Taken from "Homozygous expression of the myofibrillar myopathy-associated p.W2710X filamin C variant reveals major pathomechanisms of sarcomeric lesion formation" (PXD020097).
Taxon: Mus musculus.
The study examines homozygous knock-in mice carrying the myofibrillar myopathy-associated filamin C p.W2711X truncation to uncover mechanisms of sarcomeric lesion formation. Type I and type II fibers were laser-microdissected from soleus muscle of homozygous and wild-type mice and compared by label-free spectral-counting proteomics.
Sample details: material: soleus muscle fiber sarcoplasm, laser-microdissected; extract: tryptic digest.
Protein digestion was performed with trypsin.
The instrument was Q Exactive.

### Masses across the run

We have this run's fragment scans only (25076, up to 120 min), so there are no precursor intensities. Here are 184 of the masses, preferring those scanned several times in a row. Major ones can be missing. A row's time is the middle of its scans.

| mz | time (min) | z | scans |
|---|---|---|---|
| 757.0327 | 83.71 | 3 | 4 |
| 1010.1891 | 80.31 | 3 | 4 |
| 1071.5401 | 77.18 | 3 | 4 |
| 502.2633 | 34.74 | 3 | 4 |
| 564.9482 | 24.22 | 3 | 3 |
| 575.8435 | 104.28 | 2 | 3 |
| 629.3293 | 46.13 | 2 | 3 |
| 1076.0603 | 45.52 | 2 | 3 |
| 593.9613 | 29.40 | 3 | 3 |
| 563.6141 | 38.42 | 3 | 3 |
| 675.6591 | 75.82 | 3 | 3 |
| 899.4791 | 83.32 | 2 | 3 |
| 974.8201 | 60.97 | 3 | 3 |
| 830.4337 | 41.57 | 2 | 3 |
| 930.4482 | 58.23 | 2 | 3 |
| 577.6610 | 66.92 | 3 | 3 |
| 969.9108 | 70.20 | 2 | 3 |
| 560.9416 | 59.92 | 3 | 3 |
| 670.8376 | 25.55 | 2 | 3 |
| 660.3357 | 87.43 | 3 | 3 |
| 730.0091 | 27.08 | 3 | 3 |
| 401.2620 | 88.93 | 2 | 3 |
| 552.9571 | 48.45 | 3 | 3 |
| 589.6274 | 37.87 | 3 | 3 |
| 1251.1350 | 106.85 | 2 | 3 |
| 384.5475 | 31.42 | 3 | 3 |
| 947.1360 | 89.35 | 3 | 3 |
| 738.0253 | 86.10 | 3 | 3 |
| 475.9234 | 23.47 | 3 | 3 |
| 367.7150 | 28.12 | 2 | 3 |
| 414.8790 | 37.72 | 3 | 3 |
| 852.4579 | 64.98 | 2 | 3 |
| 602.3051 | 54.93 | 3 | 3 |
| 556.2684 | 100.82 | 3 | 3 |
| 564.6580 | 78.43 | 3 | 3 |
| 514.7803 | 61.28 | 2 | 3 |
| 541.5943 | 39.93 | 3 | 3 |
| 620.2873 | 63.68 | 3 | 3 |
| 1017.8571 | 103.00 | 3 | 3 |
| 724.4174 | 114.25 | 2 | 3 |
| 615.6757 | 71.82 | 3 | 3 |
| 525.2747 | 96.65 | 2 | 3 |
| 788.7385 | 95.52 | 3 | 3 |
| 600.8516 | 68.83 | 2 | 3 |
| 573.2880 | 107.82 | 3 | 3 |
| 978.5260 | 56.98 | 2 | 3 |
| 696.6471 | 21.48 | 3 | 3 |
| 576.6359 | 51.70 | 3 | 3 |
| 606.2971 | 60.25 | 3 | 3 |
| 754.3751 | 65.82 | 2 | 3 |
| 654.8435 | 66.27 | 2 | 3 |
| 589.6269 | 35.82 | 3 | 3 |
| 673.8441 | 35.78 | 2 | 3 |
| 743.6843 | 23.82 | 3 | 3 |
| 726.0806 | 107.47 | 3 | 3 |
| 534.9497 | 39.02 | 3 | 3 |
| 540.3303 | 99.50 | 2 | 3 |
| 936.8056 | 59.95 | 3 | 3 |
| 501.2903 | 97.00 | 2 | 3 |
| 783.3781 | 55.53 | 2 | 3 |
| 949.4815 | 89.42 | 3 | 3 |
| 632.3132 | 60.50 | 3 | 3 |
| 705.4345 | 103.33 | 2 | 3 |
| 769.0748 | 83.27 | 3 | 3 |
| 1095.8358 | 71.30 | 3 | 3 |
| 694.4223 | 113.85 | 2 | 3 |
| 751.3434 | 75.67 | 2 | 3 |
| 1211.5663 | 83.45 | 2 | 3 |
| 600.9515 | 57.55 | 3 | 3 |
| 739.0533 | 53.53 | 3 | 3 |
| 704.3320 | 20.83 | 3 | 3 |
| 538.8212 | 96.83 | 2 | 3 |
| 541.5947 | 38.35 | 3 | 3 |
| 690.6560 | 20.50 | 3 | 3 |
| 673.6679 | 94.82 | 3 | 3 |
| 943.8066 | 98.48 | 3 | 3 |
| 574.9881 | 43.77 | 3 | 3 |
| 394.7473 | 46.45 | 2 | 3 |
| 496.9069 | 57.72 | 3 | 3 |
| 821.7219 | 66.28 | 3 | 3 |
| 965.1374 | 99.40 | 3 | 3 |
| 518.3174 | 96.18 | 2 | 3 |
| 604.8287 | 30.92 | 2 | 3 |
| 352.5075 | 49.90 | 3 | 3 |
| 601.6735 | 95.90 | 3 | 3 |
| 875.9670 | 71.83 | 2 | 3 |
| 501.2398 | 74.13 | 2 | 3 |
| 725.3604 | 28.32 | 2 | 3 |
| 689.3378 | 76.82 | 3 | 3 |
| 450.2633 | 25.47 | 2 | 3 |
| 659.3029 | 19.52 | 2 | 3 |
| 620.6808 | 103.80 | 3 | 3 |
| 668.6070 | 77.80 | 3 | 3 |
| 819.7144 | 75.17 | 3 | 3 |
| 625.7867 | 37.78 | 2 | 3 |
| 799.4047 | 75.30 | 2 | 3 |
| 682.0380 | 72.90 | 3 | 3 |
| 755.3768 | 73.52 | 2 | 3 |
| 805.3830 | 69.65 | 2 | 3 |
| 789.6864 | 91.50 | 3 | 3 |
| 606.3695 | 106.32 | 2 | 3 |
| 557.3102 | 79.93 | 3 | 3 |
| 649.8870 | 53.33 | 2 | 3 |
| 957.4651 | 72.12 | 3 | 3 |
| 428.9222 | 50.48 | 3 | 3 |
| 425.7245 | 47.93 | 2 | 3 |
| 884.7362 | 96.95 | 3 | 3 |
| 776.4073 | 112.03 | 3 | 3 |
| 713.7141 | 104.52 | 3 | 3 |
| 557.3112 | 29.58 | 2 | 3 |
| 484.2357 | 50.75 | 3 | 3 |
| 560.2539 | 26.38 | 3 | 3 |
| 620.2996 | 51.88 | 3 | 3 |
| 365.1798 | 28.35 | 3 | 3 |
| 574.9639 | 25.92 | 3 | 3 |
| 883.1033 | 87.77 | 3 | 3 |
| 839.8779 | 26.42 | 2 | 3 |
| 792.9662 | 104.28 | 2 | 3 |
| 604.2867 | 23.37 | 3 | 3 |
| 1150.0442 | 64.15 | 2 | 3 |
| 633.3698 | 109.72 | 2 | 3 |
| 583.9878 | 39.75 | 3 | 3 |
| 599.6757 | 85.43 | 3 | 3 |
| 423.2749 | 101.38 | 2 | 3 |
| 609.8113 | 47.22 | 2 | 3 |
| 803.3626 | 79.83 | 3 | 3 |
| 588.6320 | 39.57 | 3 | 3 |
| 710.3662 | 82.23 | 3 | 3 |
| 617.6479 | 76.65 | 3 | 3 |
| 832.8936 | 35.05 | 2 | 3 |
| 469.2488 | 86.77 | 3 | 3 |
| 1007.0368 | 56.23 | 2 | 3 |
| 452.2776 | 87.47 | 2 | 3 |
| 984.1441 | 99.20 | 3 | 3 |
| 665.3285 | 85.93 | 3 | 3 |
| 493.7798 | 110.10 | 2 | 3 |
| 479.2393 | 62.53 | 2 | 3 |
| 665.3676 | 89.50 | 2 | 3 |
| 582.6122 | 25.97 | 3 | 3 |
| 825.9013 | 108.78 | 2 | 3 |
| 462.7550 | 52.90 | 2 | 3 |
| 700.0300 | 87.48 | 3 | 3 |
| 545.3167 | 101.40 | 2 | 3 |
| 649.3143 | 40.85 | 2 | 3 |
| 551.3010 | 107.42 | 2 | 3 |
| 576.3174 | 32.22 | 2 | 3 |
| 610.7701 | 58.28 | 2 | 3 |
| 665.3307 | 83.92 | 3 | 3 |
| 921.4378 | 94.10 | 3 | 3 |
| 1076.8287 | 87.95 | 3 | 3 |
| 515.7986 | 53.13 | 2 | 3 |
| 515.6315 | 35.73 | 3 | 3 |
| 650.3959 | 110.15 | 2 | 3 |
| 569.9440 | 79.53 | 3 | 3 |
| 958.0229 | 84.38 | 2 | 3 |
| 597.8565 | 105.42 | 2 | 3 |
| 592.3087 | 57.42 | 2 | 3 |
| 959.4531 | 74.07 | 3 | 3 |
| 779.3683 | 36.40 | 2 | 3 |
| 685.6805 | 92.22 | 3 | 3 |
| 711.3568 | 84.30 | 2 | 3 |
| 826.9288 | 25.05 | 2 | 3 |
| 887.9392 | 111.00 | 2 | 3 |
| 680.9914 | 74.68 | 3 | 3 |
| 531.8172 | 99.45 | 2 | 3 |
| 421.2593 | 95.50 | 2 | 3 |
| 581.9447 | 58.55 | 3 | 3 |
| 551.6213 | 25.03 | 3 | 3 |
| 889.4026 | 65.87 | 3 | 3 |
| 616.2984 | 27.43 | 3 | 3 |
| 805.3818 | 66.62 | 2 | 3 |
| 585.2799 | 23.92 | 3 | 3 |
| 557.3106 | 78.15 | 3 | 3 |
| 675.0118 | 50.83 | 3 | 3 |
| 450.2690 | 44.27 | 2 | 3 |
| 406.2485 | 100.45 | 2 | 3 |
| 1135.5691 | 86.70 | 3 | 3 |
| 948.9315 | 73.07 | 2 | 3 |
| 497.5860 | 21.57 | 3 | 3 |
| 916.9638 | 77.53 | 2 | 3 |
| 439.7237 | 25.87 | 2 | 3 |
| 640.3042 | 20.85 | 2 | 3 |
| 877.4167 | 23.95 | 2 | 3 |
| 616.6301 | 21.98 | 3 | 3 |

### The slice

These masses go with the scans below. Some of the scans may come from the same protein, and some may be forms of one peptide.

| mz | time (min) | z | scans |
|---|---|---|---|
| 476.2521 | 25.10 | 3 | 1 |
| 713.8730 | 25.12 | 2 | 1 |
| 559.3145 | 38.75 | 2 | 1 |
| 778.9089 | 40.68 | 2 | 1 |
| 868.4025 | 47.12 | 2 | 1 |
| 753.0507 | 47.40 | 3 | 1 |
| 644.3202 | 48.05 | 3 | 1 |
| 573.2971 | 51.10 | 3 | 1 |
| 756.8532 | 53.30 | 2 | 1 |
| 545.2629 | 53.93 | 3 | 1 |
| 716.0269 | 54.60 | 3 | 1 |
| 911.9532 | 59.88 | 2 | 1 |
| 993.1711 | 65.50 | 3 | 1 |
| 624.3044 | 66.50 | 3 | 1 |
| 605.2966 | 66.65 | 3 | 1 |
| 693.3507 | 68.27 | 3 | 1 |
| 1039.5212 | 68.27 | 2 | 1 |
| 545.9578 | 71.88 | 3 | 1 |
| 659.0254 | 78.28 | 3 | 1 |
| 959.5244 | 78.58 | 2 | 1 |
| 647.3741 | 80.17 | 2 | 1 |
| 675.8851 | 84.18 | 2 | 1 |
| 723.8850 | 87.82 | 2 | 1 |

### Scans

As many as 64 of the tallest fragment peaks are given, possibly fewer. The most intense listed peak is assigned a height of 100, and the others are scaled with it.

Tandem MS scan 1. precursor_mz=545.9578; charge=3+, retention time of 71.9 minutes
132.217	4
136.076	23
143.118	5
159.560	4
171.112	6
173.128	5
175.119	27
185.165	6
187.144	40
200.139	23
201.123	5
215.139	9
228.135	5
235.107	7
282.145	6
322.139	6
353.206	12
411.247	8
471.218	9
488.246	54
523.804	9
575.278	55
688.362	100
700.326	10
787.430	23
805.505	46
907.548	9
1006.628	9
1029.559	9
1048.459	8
Call: TISAYAELVISPSER (prob. 99%)
From: Titin (Ttn, A2ASS6)
Interpreted peaks: y6 (688.362), y5 (575.278), y4 (488.246), a2 (187.144), y1 (175.119), imm. Y (136.076), y7 (787.430), y9 (1029.559), y4-NH3 (471.218), b2 (215.139), int. AY (235.107), int. SAY (322.139), int. IS-CO (173.128), int. IS (201.123)

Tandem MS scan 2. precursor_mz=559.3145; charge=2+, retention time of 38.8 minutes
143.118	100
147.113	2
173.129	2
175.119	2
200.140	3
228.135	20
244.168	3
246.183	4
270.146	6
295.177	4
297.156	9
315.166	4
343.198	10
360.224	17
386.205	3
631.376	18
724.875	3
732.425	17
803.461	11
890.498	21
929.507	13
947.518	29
Call: [Carbamidomethyl]-LGSATASINVK (prob. 80%)
From: Titin (Ttn, A2ASS6), if the peptide is right
Interpreted peaks: a1 (143.118), y10 (947.518), y9 (890.498), b2 (228.135), y6 (631.376), y3 (360.224), y7 (732.425), y10-H2O (929.507), y8 (803.461), y3-NH3 (343.198), b3-H2O (297.156), b3 (315.166), y2 (246.183), b4 (386.205), a2 (200.140), y1 (147.113)

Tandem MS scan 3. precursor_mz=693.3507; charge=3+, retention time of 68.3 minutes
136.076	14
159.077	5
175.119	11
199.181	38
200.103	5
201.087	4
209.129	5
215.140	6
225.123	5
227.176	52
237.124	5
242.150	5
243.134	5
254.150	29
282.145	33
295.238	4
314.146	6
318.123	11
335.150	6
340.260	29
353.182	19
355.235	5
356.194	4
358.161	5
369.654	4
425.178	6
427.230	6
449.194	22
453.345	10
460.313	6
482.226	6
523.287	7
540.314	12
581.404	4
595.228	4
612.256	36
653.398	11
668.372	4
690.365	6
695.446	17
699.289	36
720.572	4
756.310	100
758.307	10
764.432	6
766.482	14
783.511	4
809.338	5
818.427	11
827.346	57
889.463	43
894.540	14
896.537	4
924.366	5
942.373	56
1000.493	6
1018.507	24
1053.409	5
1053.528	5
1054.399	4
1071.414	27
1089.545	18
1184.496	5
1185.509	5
Call: ILIIQNAQLEDAGSYNC[Carbamidomethyl]R (prob. 99%)
From: Titin (Ttn, A2ASS6)
Interpreted peaks: y6 (756.310), y7 (827.346), y8 (942.373), b2 (227.176), a2 (199.181), y5 (699.289), y4 (612.256), b3 (340.260), y9 (1071.414), y3 (449.194), b6 (695.446), imm. Y (136.076), b7 (766.482), b8 (894.540), y1 (175.119), y2-NH3 (318.123), b4 (453.345), int. LE-CO (215.140), y2 (335.150), int. IQNA (427.230), int. QNA (314.146), y8-H2O (924.366), y7-H2O (809.338), int. LE (243.134), int. LED (358.161), y10 isotope (1185.509), int. LE-H2O (225.123), y9-H2O (1053.409), y10 (1184.496), int. IIQ (355.235), int. AQ (200.103), int. IQ (242.150), y9-NH3 (1054.399), int. IQN (356.194), y6-H2O++ (369.654), b5 (581.404), y4-NH3 (595.228)

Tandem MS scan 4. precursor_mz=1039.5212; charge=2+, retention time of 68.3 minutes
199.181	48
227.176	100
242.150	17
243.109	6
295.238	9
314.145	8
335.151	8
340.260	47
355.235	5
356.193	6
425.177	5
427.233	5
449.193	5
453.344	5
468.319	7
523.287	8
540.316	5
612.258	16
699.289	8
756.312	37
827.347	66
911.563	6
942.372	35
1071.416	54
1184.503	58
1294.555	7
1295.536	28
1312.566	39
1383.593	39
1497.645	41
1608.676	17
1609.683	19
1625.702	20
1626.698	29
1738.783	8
Same neutral mass as scan 3, at another charge and at about the same time. Recurring here: that scan's y3, y4, y5, y6, y7, y8, y9 and y10.
Call: ILIIQNAQLEDAGSYNC[Carbamidomethyl]R (prob. 99%)
From: Titin (Ttn, A2ASS6)
Interpreted peaks: b2 (227.176), y7 (827.347), y10 (1184.503), y9 (1071.416), a2 (199.181), b3 (340.260), y13 (1497.645), y11 (1312.566), y12 (1383.593), y6 (756.312), y8 (942.372), y14 isotope (1626.698), y11-NH3 (1295.536), y14 (1625.702), y14-NH3 isotope (1609.683), y14-NH3 (1608.676), int. IQ (242.150), y4 (612.258), y15 (1738.783), y2 (335.151), y5 (699.289), int. QNA (314.145), y11-H2O (1294.555), int. LIIQ (468.319), int. QN (243.109), int. IQN (356.193), int. IQNA (427.233), y3 (449.193), b4 (453.344), int. IIQ (355.235)

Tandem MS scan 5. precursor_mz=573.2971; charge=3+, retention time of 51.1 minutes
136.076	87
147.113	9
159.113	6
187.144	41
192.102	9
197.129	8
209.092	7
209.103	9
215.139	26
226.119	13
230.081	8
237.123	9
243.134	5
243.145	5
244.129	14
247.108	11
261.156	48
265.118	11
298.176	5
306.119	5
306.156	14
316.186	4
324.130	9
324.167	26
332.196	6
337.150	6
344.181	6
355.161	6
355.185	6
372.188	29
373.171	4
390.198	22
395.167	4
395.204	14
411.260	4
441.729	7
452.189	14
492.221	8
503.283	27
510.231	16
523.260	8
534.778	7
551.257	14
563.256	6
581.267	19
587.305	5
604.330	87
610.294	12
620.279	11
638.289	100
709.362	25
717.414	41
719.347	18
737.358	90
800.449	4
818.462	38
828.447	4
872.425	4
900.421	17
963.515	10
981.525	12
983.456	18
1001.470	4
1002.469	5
Call: SVHADAGVYTITLENK (prob. 99%)
From: Titin (Ttn, A2ASS6)
Interpreted peaks: b7 (638.289), b8 (737.358), y5 (604.330), imm. Y (136.076), y2 (261.156), int. TI-CO (187.144), y6 (717.414), y7 (818.462), y3-H2O (372.188), y4 (503.283), int. TI (215.139), b3 (324.167), a8 (709.362), y3 (390.198), b6 (581.267), b8-H2O (719.347), b10-H2O (983.456), b9 (900.421), b5 (510.231), y2-NH3 (244.129), b3-H2O (306.156), b4 (395.204), y8 (981.525), a7 (610.294), b7-H2O (620.279), int. YT (265.118), int. YT-H2O (247.108), y8-H2O (963.515), y1 (147.113), int. HA (209.103), int. HAD (324.130), int. YT-CO (237.123), int. TI-H2O (197.129), b5-H2O (492.221), b6-H2O (563.256), int. TLE (344.181), a2 (159.113), int. LE (243.134), int. TIT-H2O (298.176), b10 isotope (1002.469), y2-H2O (243.145), y5-NH3 (587.305), b10 (1001.470), y3-NH3 (373.171), a9 (872.425), int. TIT (316.186), y7-H2O (800.449), int. HADA (395.167)

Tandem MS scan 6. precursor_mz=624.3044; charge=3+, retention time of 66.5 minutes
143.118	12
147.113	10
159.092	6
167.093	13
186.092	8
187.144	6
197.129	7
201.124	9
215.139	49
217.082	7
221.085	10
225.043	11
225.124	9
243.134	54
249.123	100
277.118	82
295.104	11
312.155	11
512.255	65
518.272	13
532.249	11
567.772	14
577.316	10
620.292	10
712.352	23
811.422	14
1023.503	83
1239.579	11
Call: FEIELSEPDVH[Carbamidomethyl]GQWK (prob. 75%)
From: Titin (Ttn, A2ASS6), if the peptide is right
Interpreted peaks: a2 (249.123), y8 (1023.503), b2 (277.118), y8++ (512.255), int. EI (243.134), int. EI-CO (215.139), y5 (712.352), y9-H2O++ (567.772), y6 (811.422), y4 (518.272), int. PDV (312.155), y10 (1239.579), y1 (147.113), y10++ (620.292), int. EI-H2O (225.124), int. LS (201.124), int. SE (217.082), imm. W (159.092)

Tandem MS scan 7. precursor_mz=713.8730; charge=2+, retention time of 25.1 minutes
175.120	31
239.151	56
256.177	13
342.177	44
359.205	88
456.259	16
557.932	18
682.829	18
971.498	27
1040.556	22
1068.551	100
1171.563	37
Call: VRAENAAGIGEPSR (prob. 90%)
From: Titin (Ttn, A2ASS6)
Interpreted peaks: b11 (1068.551), y3 (359.205), b2-NH3 (239.151), y3-NH3 (342.177), y12 (1171.563), y1 (175.120), y10 (971.498), a11 (1040.556), b4 (456.259), b2 (256.177)

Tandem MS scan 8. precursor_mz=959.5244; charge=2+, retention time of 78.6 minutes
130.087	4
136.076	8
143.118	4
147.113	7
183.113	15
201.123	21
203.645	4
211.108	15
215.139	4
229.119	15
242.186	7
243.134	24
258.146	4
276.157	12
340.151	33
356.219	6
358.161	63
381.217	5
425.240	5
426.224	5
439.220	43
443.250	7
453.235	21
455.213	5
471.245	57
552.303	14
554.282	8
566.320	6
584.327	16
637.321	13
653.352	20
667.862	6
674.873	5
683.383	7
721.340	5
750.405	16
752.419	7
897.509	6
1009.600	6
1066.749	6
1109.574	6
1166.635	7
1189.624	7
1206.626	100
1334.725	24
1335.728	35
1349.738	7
Call: EVELLKPIEDVTIYEK (prob. 99%)
From: Titin (Ttn, A2ASS6)
Interpreted peaks: y10 (1206.626), b3 (358.161), b4 (471.245), y3 (439.220), y11 isotope (1335.728), b3-H2O (340.151), int. EL (243.134), y11 (1334.725), a2 (201.123), b4-H2O (453.235), y5 (653.352), b5 (584.327), b2-H2O (211.108), b2 (229.119), y4 (552.303), y2 (276.157), imm. Y (136.076), int. PIEDV (554.282), int. LK (242.186), y1 (147.113), b10 (1166.635), y6 (752.419), a4 (443.250), y11++ (667.862), b5-H2O (566.320), y9 (1109.574), int. ELL (356.219), int. PIED (455.213), b12-H2O++ (674.873), y1-NH3 (130.087), int. TI (215.139), y2-H2O (258.146)

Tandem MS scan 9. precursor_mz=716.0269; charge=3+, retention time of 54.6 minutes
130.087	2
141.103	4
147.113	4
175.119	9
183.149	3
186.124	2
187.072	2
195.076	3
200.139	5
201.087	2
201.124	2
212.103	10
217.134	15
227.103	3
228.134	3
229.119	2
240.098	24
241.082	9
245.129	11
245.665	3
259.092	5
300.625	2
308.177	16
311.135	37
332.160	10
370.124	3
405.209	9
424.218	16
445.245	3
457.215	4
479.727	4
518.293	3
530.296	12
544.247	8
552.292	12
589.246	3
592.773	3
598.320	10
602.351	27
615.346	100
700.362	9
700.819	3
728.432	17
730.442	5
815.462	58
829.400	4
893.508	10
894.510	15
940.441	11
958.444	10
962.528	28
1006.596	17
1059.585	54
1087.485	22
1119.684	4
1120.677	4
Call: [Carbamidomethyl]-KKGEAEEEEPFSLPLTER (prob. 65%); K[Carbamidomethyl]KGEAEEEEPFSLPLTER (prob. 5%)
From: Titin (Ttn, A2ASS6), if the peptide is right
Interpreted peaks, assuming the first: y5 (615.346), y7 (815.462), y9 (1059.585), y8 (962.528), b9 (1087.485), y6 (728.432), y5++ (308.177), int. PF-CO (217.134), y9++ (530.296), int. PF (245.129), b8-H2O (940.441), int. PFS (332.160), b8 (958.444), y5-NH3 (598.320), y1 (175.119), b6 (700.362), int. EE-H2O (241.082), y3 (405.209), b9++ (544.247), int. EE (259.092), b7 (829.400), b8++ (479.727), b12-H2O++ (700.819), b10++ (592.773), y4 (518.293), int. PFSL (445.245), int. EP (227.103), int. GE (187.072), int. EA (201.087), int. SL (201.124), b1 (186.124)

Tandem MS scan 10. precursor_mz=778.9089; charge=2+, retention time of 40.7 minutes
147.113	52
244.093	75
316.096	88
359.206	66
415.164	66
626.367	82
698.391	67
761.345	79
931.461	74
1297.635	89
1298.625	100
Call: [Carbamidomethyl]-GELLRPSPTC[Carbamidomethyl]EIK (prob. 35%)
From: Titin (Ttn, A2ASS6), if the peptide is right
Interpreted peaks: b11 (1297.635), b5 (626.367), b2 (244.093), y8 (931.461), y1 (147.113)

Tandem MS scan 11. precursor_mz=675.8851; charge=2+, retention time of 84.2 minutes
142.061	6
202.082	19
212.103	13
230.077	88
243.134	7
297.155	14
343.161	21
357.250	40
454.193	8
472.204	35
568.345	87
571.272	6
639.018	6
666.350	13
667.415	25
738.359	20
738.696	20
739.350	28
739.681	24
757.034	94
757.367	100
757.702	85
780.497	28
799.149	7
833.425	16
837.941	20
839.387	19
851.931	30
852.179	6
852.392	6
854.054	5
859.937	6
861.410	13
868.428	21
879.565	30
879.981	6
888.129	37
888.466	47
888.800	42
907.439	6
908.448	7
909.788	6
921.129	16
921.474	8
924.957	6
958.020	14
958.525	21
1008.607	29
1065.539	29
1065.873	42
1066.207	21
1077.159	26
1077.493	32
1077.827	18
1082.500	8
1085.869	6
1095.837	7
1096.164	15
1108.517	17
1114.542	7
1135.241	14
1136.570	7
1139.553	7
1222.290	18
Call: [Carbamidomethyl]-DGLEVIVPNPIK (prob. 45%); D[Carbamidomethyl]GLEVIVPNPIK (prob. 20%)
From: Titin (Ttn, A2ASS6), if the peptide is right
Interpreted peaks, assuming the first: b2 (230.077), y5 (568.345), y3 (357.250), b4 (472.204), y8 (879.565), y9 (1008.607), y7 (780.497), y6 (667.415), b3 (343.161), a2 (202.082), b6-H2O (666.350), b4-H2O (454.193), b5 (571.272)

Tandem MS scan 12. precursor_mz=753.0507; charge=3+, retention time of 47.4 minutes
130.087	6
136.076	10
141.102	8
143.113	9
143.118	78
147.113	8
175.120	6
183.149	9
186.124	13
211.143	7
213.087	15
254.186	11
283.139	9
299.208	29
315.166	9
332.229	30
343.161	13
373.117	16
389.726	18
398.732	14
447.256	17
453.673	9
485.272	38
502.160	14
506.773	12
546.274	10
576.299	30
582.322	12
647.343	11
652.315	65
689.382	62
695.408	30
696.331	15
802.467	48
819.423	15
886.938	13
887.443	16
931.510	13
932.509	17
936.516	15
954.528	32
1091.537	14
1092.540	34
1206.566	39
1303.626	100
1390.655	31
Call: [Carbamidomethyl]-LKGEPLTASPDC[Carbamidomethyl]EIIEDGKK (prob. 70%)
From: Titin (Ttn, A2ASS6), if the peptide is right
Interpreted peaks: y11 (1303.626), a1 (143.118), y11++ (652.315), y6 (689.382), y7 (802.467), y10 (1206.566), b4 (485.272), b9 (954.528), y12 (1390.655), y5 (576.299), b6 (695.408), y3 (332.229), b2 (299.208), b7-H2O++ (389.726), y4 (447.256), y16++ isotope (887.443), int. PDC[Carbamidomethyl] (373.117), b9-H2O (936.516), int. PD (213.087), y9 (1091.537), b7++ (398.732), int. PDC[Carbamidomethyl]E (502.160), y16++ (886.938), y8 (931.510), int. KG (186.124), b5 (582.322), y9++ (546.274), int. PL-CO (183.149), int. KGE (315.166), b2-H2O++ (141.102), y1 (147.113), int. PL (211.143), y1-NH3 (130.087)

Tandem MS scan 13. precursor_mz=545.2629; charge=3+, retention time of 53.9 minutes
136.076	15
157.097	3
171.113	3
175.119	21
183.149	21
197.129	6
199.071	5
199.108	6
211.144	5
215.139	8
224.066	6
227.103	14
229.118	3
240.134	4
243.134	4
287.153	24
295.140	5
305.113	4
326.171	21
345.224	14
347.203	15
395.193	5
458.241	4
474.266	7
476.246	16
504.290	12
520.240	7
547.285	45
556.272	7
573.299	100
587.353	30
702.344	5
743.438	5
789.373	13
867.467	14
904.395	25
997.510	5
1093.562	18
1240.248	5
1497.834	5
Call: YGIGEPLDSEPETAR (prob. 99%)
From: Titin (Ttn, A2ASS6)
Interpreted peaks: y5 (573.299), y8 (904.395), y5++ (287.153), int. PL-CO (183.149), y1 (175.119), int. PLD (326.171), y4 (476.246), y3 (347.203), imm. Y (136.076), int. EP (227.103), y7 (789.373), b5 (520.240), y5-NH3 (556.272), int. EP-CO (199.108), y7++ (395.193), int. PL (211.144), y6 (702.344), y4-H2O (458.241), int. GI (171.113), int. LD (229.118)

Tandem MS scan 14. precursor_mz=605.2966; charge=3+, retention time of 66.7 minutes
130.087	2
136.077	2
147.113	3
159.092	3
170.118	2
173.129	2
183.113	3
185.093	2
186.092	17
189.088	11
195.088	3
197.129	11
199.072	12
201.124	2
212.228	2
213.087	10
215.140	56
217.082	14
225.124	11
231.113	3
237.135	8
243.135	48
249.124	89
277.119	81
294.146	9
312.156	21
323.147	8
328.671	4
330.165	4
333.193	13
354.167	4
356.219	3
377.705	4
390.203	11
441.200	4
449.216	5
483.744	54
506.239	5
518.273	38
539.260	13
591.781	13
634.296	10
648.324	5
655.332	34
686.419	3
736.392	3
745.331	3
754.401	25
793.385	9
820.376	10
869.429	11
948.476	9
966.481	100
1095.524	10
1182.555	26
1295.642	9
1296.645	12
Call: FEIELSEPDVHGQWK (prob. 99%)
From: Titin (Ttn, A2ASS6)
Interpreted peaks: y8 (966.481), a2 (249.124), b2 (277.119), int. EI-CO (215.140), y8++ (483.744), int. EI (243.135), y4 (518.273), y5 (655.332), y10 (1182.555), y6 (754.401), int. PDV (312.156), int. SE (217.082), y2 (333.193), y10++ (591.781), y9-H2O++ (539.260), int. SE-H2O (199.072), y11 isotope (1296.645), y7 (869.429), b3 (390.203), int. SE-CO (189.088), int. EI-H2O (225.124), int. PD (213.087), y9 (1095.524), int. PDVHGQ (634.296), y11 (1295.642), y8-H2O (948.476), int. HGQ (323.147), int. VH (237.135), int. PDVHG (506.239), y11++ (648.324), int. PDVH (449.216), int. ELS (330.165), int. EPDV (441.200), y6++ (377.705), imm. W (159.092), int. LS-H2O (183.113), int. IEL (356.219), y1 (147.113), int. HG (195.088), int. PD-CO (185.093), int. LS-CO (173.129), y1-NH3 (130.087), int. LS (201.124)

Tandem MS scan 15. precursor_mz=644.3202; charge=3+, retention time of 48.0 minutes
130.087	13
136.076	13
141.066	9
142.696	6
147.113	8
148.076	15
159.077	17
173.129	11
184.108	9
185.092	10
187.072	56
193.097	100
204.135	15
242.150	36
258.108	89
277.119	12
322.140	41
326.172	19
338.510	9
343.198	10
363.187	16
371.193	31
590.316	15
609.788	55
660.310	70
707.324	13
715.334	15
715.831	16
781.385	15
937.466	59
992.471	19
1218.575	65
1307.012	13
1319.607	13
Call: GEALLQTPEC[Carbamidomethyl]EIKEEGK (prob. 99%)
From: Titin (Ttn, A2ASS6)
Interpreted peaks: b3 (258.108), y11++ (660.310), y10 (1218.575), y16++ (937.466), b2 (187.072), y10++ (609.788), int. LQ (242.150), b4 (371.193), y8 (992.471), a2 (159.077), y12-NH3++ (715.831), y2 (204.135), y12-H2O++ (715.334), y5 (590.316), y11 (1319.607), y1-NH3 (130.087), y6-H2O++ (343.198), y1 (147.113)

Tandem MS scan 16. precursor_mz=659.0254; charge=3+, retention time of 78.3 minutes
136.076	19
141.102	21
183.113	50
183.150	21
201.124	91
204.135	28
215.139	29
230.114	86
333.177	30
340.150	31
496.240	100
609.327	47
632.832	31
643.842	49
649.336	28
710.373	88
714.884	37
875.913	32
Call: EVELLKPIEDVTIYEK[Carbamidomethyl] (prob. 25%); EVELLKPIEDVTIYE[Carbamidomethyl]K (prob. 15%)
From: Titin (Ttn, A2ASS6), if the peptide is right
Interpreted peaks, assuming the first: y3 (496.240), a2 (201.124), y5 (710.373), y4 (609.327), b3-H2O (340.150), y2 (333.177), int. TI (215.139), y1 (204.135), imm. Y (136.076)

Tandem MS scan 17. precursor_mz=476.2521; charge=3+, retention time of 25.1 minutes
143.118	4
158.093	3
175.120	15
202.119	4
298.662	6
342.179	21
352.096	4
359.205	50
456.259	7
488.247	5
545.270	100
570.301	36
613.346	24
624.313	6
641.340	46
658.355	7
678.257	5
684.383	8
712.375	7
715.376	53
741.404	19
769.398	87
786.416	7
Same neutral mass as scan 7, in a different charge state and at about the same time. The peaks in common include that scan's b4, y1 and y3.
Call: VRAENAAGIGEPSR (prob. 99%)
From: Titin (Ttn, A2ASS6)
Interpreted peaks: y5 (545.270), b8 (769.398), y7 (715.376), y3 (359.205), b6 (641.340), b5 (570.301), a6 (613.346), y3-NH3 (342.179), a8 (741.404), y1 (175.120), a7 (684.383), y8 (786.416), y6 (658.355), b7 (712.375), b4 (456.259), b6-NH3 (624.313), y4 (488.247), y1-NH3 (158.093)

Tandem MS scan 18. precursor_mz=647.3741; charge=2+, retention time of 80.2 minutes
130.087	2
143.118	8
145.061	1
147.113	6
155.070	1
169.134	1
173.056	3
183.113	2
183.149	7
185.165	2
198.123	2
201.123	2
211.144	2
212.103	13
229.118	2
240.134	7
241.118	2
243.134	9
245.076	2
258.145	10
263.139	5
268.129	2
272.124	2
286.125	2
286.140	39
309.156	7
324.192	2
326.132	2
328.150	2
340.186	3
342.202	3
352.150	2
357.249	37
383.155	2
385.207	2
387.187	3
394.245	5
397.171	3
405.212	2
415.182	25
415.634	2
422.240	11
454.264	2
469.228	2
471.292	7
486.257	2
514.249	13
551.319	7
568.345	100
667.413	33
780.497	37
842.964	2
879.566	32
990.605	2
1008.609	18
Call: DGLEVIVPNPIK (prob. 99%)
From: Titin (Ttn, A2ASS6)
Interpreted peaks: y5 (568.345), b3 (286.140), y7 (780.497), y3 (357.249), y6 (667.413), y8 (879.566), b4 (415.182), y9 (1008.609), int. PN (212.103), b5 (514.249), int. PNPI (422.240), a3 (258.145), int. LE (243.134), y4 (471.292), y5-NH3 (551.319), int. PI-CO (183.149), int. PNP (309.156), y1 (147.113), a4 (387.187), int. LEV (342.202), b2 (173.056), b4-H2O (397.171), y9-H2O (990.605), int. EV-CO (201.123), int. EV (229.118), int. PI (211.144), b3-H2O (268.129), y4-NH3 (454.264), a5 (486.257), int. LEV-H2O (324.192), y1-NH3 (130.087), a2 (145.061)

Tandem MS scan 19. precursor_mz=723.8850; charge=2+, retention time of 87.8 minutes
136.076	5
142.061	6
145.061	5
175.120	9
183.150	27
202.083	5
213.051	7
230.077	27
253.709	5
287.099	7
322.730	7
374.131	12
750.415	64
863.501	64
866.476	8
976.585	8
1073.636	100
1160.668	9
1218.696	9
Call: [Carbamidomethyl]-DGGSPILGYIIER (prob. 70%)
From: Titin (Ttn, A2ASS6), if the peptide is right
Interpreted peaks: y9 (1073.636), y6 (750.415), y7 (863.501), b2 (230.077), b4 (374.131), y10 (1160.668), y1 (175.120), y8 (976.585), b3 (287.099), a1 (145.061), imm. Y (136.076), a2 (202.083)

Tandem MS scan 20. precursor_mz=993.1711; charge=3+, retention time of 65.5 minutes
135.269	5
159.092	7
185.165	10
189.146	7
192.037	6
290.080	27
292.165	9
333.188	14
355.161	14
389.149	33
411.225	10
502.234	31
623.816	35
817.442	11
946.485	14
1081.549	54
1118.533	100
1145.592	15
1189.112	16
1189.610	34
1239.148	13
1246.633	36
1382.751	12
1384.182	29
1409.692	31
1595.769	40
Call: LVC[Carbamidomethyl]EVSKPGAEVIWYKGDEEIIETGR (prob. 90%)
From: Titin (Ttn, A2ASS6)
Interpreted peaks: y10 (1118.533), y19++ (1081.549), y13 (1595.769), y11 (1246.633), y11++ (623.816), y21++ isotope (1189.610), int. VC[Carbamidomethyl]E (389.149), b4 (502.234), y12 (1409.692), int. C[Carbamidomethyl]E (290.080), y21++ (1189.112), y20++ (1145.592), y3 (333.188), int. PGAE (355.161), y8 (946.485), y7 (817.442), a2 (185.165), int. YK (292.165), imm. W (159.092)

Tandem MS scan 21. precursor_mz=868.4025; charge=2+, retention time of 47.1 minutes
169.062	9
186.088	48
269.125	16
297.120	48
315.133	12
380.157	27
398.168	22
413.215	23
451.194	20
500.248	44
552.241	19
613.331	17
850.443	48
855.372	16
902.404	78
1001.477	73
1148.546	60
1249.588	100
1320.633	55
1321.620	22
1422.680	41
Call: EGQTATFVC[Carbamidomethyl]ELSHEK (prob. 99%)
From: Titin (Ttn, A2ASS6)
Interpreted peaks: y10 (1249.588), y7 (902.404), y8 (1001.477), y9 (1148.546), y11 (1320.633), int. GQ (186.088), b3-H2O (297.120), y4 (500.248), y3 (413.215), b4-H2O (398.168), y5 (613.331), b3 (315.133), b2-H2O (169.062)

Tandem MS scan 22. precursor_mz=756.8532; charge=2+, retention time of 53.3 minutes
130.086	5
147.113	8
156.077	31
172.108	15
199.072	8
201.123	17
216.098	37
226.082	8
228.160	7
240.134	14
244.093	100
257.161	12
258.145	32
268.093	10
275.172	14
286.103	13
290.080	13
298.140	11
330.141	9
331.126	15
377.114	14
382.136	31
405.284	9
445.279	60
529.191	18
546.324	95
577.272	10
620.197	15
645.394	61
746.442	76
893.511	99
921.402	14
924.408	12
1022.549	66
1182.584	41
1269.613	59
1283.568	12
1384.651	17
Call: [Carbamidomethyl]-ADSC[Carbamidomethyl]EFTVTGLQK (prob. 85%)
From: Titin (Ttn, A2ASS6)
Interpreted peaks: b2 (244.093), y8 (893.511), y5 (546.324), y7 (746.442), y9 (1022.549), y6 (645.394), y4 (445.279), y11 (1269.613), y10 (1182.584), a2 (216.098), y2-NH3 (258.145), int. TV (201.123), y12 (1384.651), b3 (331.126), b5 (620.197), int. SC[Carbamidomethyl]E (377.114), y2 (275.172), int. C[Carbamidomethyl]E (290.080), y2-H2O (257.161), y1 (147.113), b2-H2O (226.082), y1-NH3 (130.086)

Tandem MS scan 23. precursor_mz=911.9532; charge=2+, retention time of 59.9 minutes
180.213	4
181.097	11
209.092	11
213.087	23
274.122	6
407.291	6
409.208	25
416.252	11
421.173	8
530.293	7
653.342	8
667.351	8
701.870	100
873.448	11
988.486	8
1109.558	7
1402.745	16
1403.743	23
Call: [Gln->pyro-Glu]-QPPDPPVDVEVHNPTAK (prob. 90%)
From: Titin (Ttn, A2ASS6)
Interpreted peaks: y13++ (701.870), int. DPPV (409.208), y13 isotope (1403.743), int. PD (213.087), y13 (1402.745), b2 (209.092), a2 (181.097), y4 (416.252), y6 (667.351), y12++ (653.342), b4 (421.173), y5 (530.293), y10 (1109.558)

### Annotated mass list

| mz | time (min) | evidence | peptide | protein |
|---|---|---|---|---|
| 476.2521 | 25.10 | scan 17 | VRAENAAGIGEPSR | Ttn |
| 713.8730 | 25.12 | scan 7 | VRAENAAGIGEPSR | Ttn |
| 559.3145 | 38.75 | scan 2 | [Carbamidomethyl]-LGSATASINVK (uncertain) | Ttn, if the peptide is right |
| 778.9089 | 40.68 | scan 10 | [Carbamidomethyl]-GELLRPSPTC[Carbamidomethyl]EIK (only a guess) | Ttn, if the peptide is right |
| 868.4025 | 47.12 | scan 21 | EGQTATFVC[Carbamidomethyl]ELSHEK | Ttn |
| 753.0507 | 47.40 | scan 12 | [Carbamidomethyl]-LKGEPLTASPDC[Carbamidomethyl]EIIEDGKK (uncertain) | Ttn, if the peptide is right |
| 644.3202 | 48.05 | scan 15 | GEALLQTPEC[Carbamidomethyl]EIKEEGK | Ttn |
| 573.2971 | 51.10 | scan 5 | SVHADAGVYTITLENK | Ttn |
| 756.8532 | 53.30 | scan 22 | [Carbamidomethyl]-ADSC[Carbamidomethyl]EFTVTGLQK | Ttn |
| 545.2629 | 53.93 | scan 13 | YGIGEPLDSEPETAR | Ttn |
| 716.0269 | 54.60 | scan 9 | [Carbamidomethyl]-KKGEAEEEEPFSLPLTER (uncertain) | Ttn, if the peptide is right |
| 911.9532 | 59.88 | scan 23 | [Gln->pyro-Glu]-QPPDPPVDVEVHNPTAK | Ttn |
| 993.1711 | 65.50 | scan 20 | LVC[Carbamidomethyl]EVSKPGAEVIWYKGDEEIIETGR | Ttn |
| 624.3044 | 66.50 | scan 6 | FEIELSEPDVH[Carbamidomethyl]GQWK (uncertain) | Ttn, if the peptide is right |
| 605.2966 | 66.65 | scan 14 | FEIELSEPDVHGQWK | Ttn |
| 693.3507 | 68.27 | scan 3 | ILIIQNAQLEDAGSYNC[Carbamidomethyl]R | Ttn |
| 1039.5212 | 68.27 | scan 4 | ILIIQNAQLEDAGSYNC[Carbamidomethyl]R | Ttn |
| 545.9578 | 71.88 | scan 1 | TISAYAELVISPSER | Ttn |
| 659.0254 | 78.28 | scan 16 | EVELLKPIEDVTIYEK[Carbamidomethyl] (only a guess) | Ttn, if the peptide is right |
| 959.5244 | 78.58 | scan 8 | EVELLKPIEDVTIYEK | Ttn |
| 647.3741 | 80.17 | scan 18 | DGLEVIVPNPIK | Ttn |
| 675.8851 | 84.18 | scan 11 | [Carbamidomethyl]-DGLEVIVPNPIK (only a guess) | Ttn, if the peptide is right |
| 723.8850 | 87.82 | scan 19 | [Carbamidomethyl]-DGGSPILGYIIER (uncertain) | Ttn, if the peptide is right |

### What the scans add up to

- Scans 1, 3, 4, 5, 7, 8, 13, 14, 15, 17, 18, 20, 21, 22 and 23: 13 peptides of Titin (Ttn, A2ASS6). These scans cover residues 13185-13200, 13376-13390, 13559-13573, 13932-13948, 14271-14296, 14307-14324, 14932-14944, 15191-15202, 15234-15248, 16238-16253, 16367-16383, 16443-16456 and 18086-18100 of its 35213 residues. Scans 2, 6, 9, 10, 11, 12, 16 and 19 may belong here too.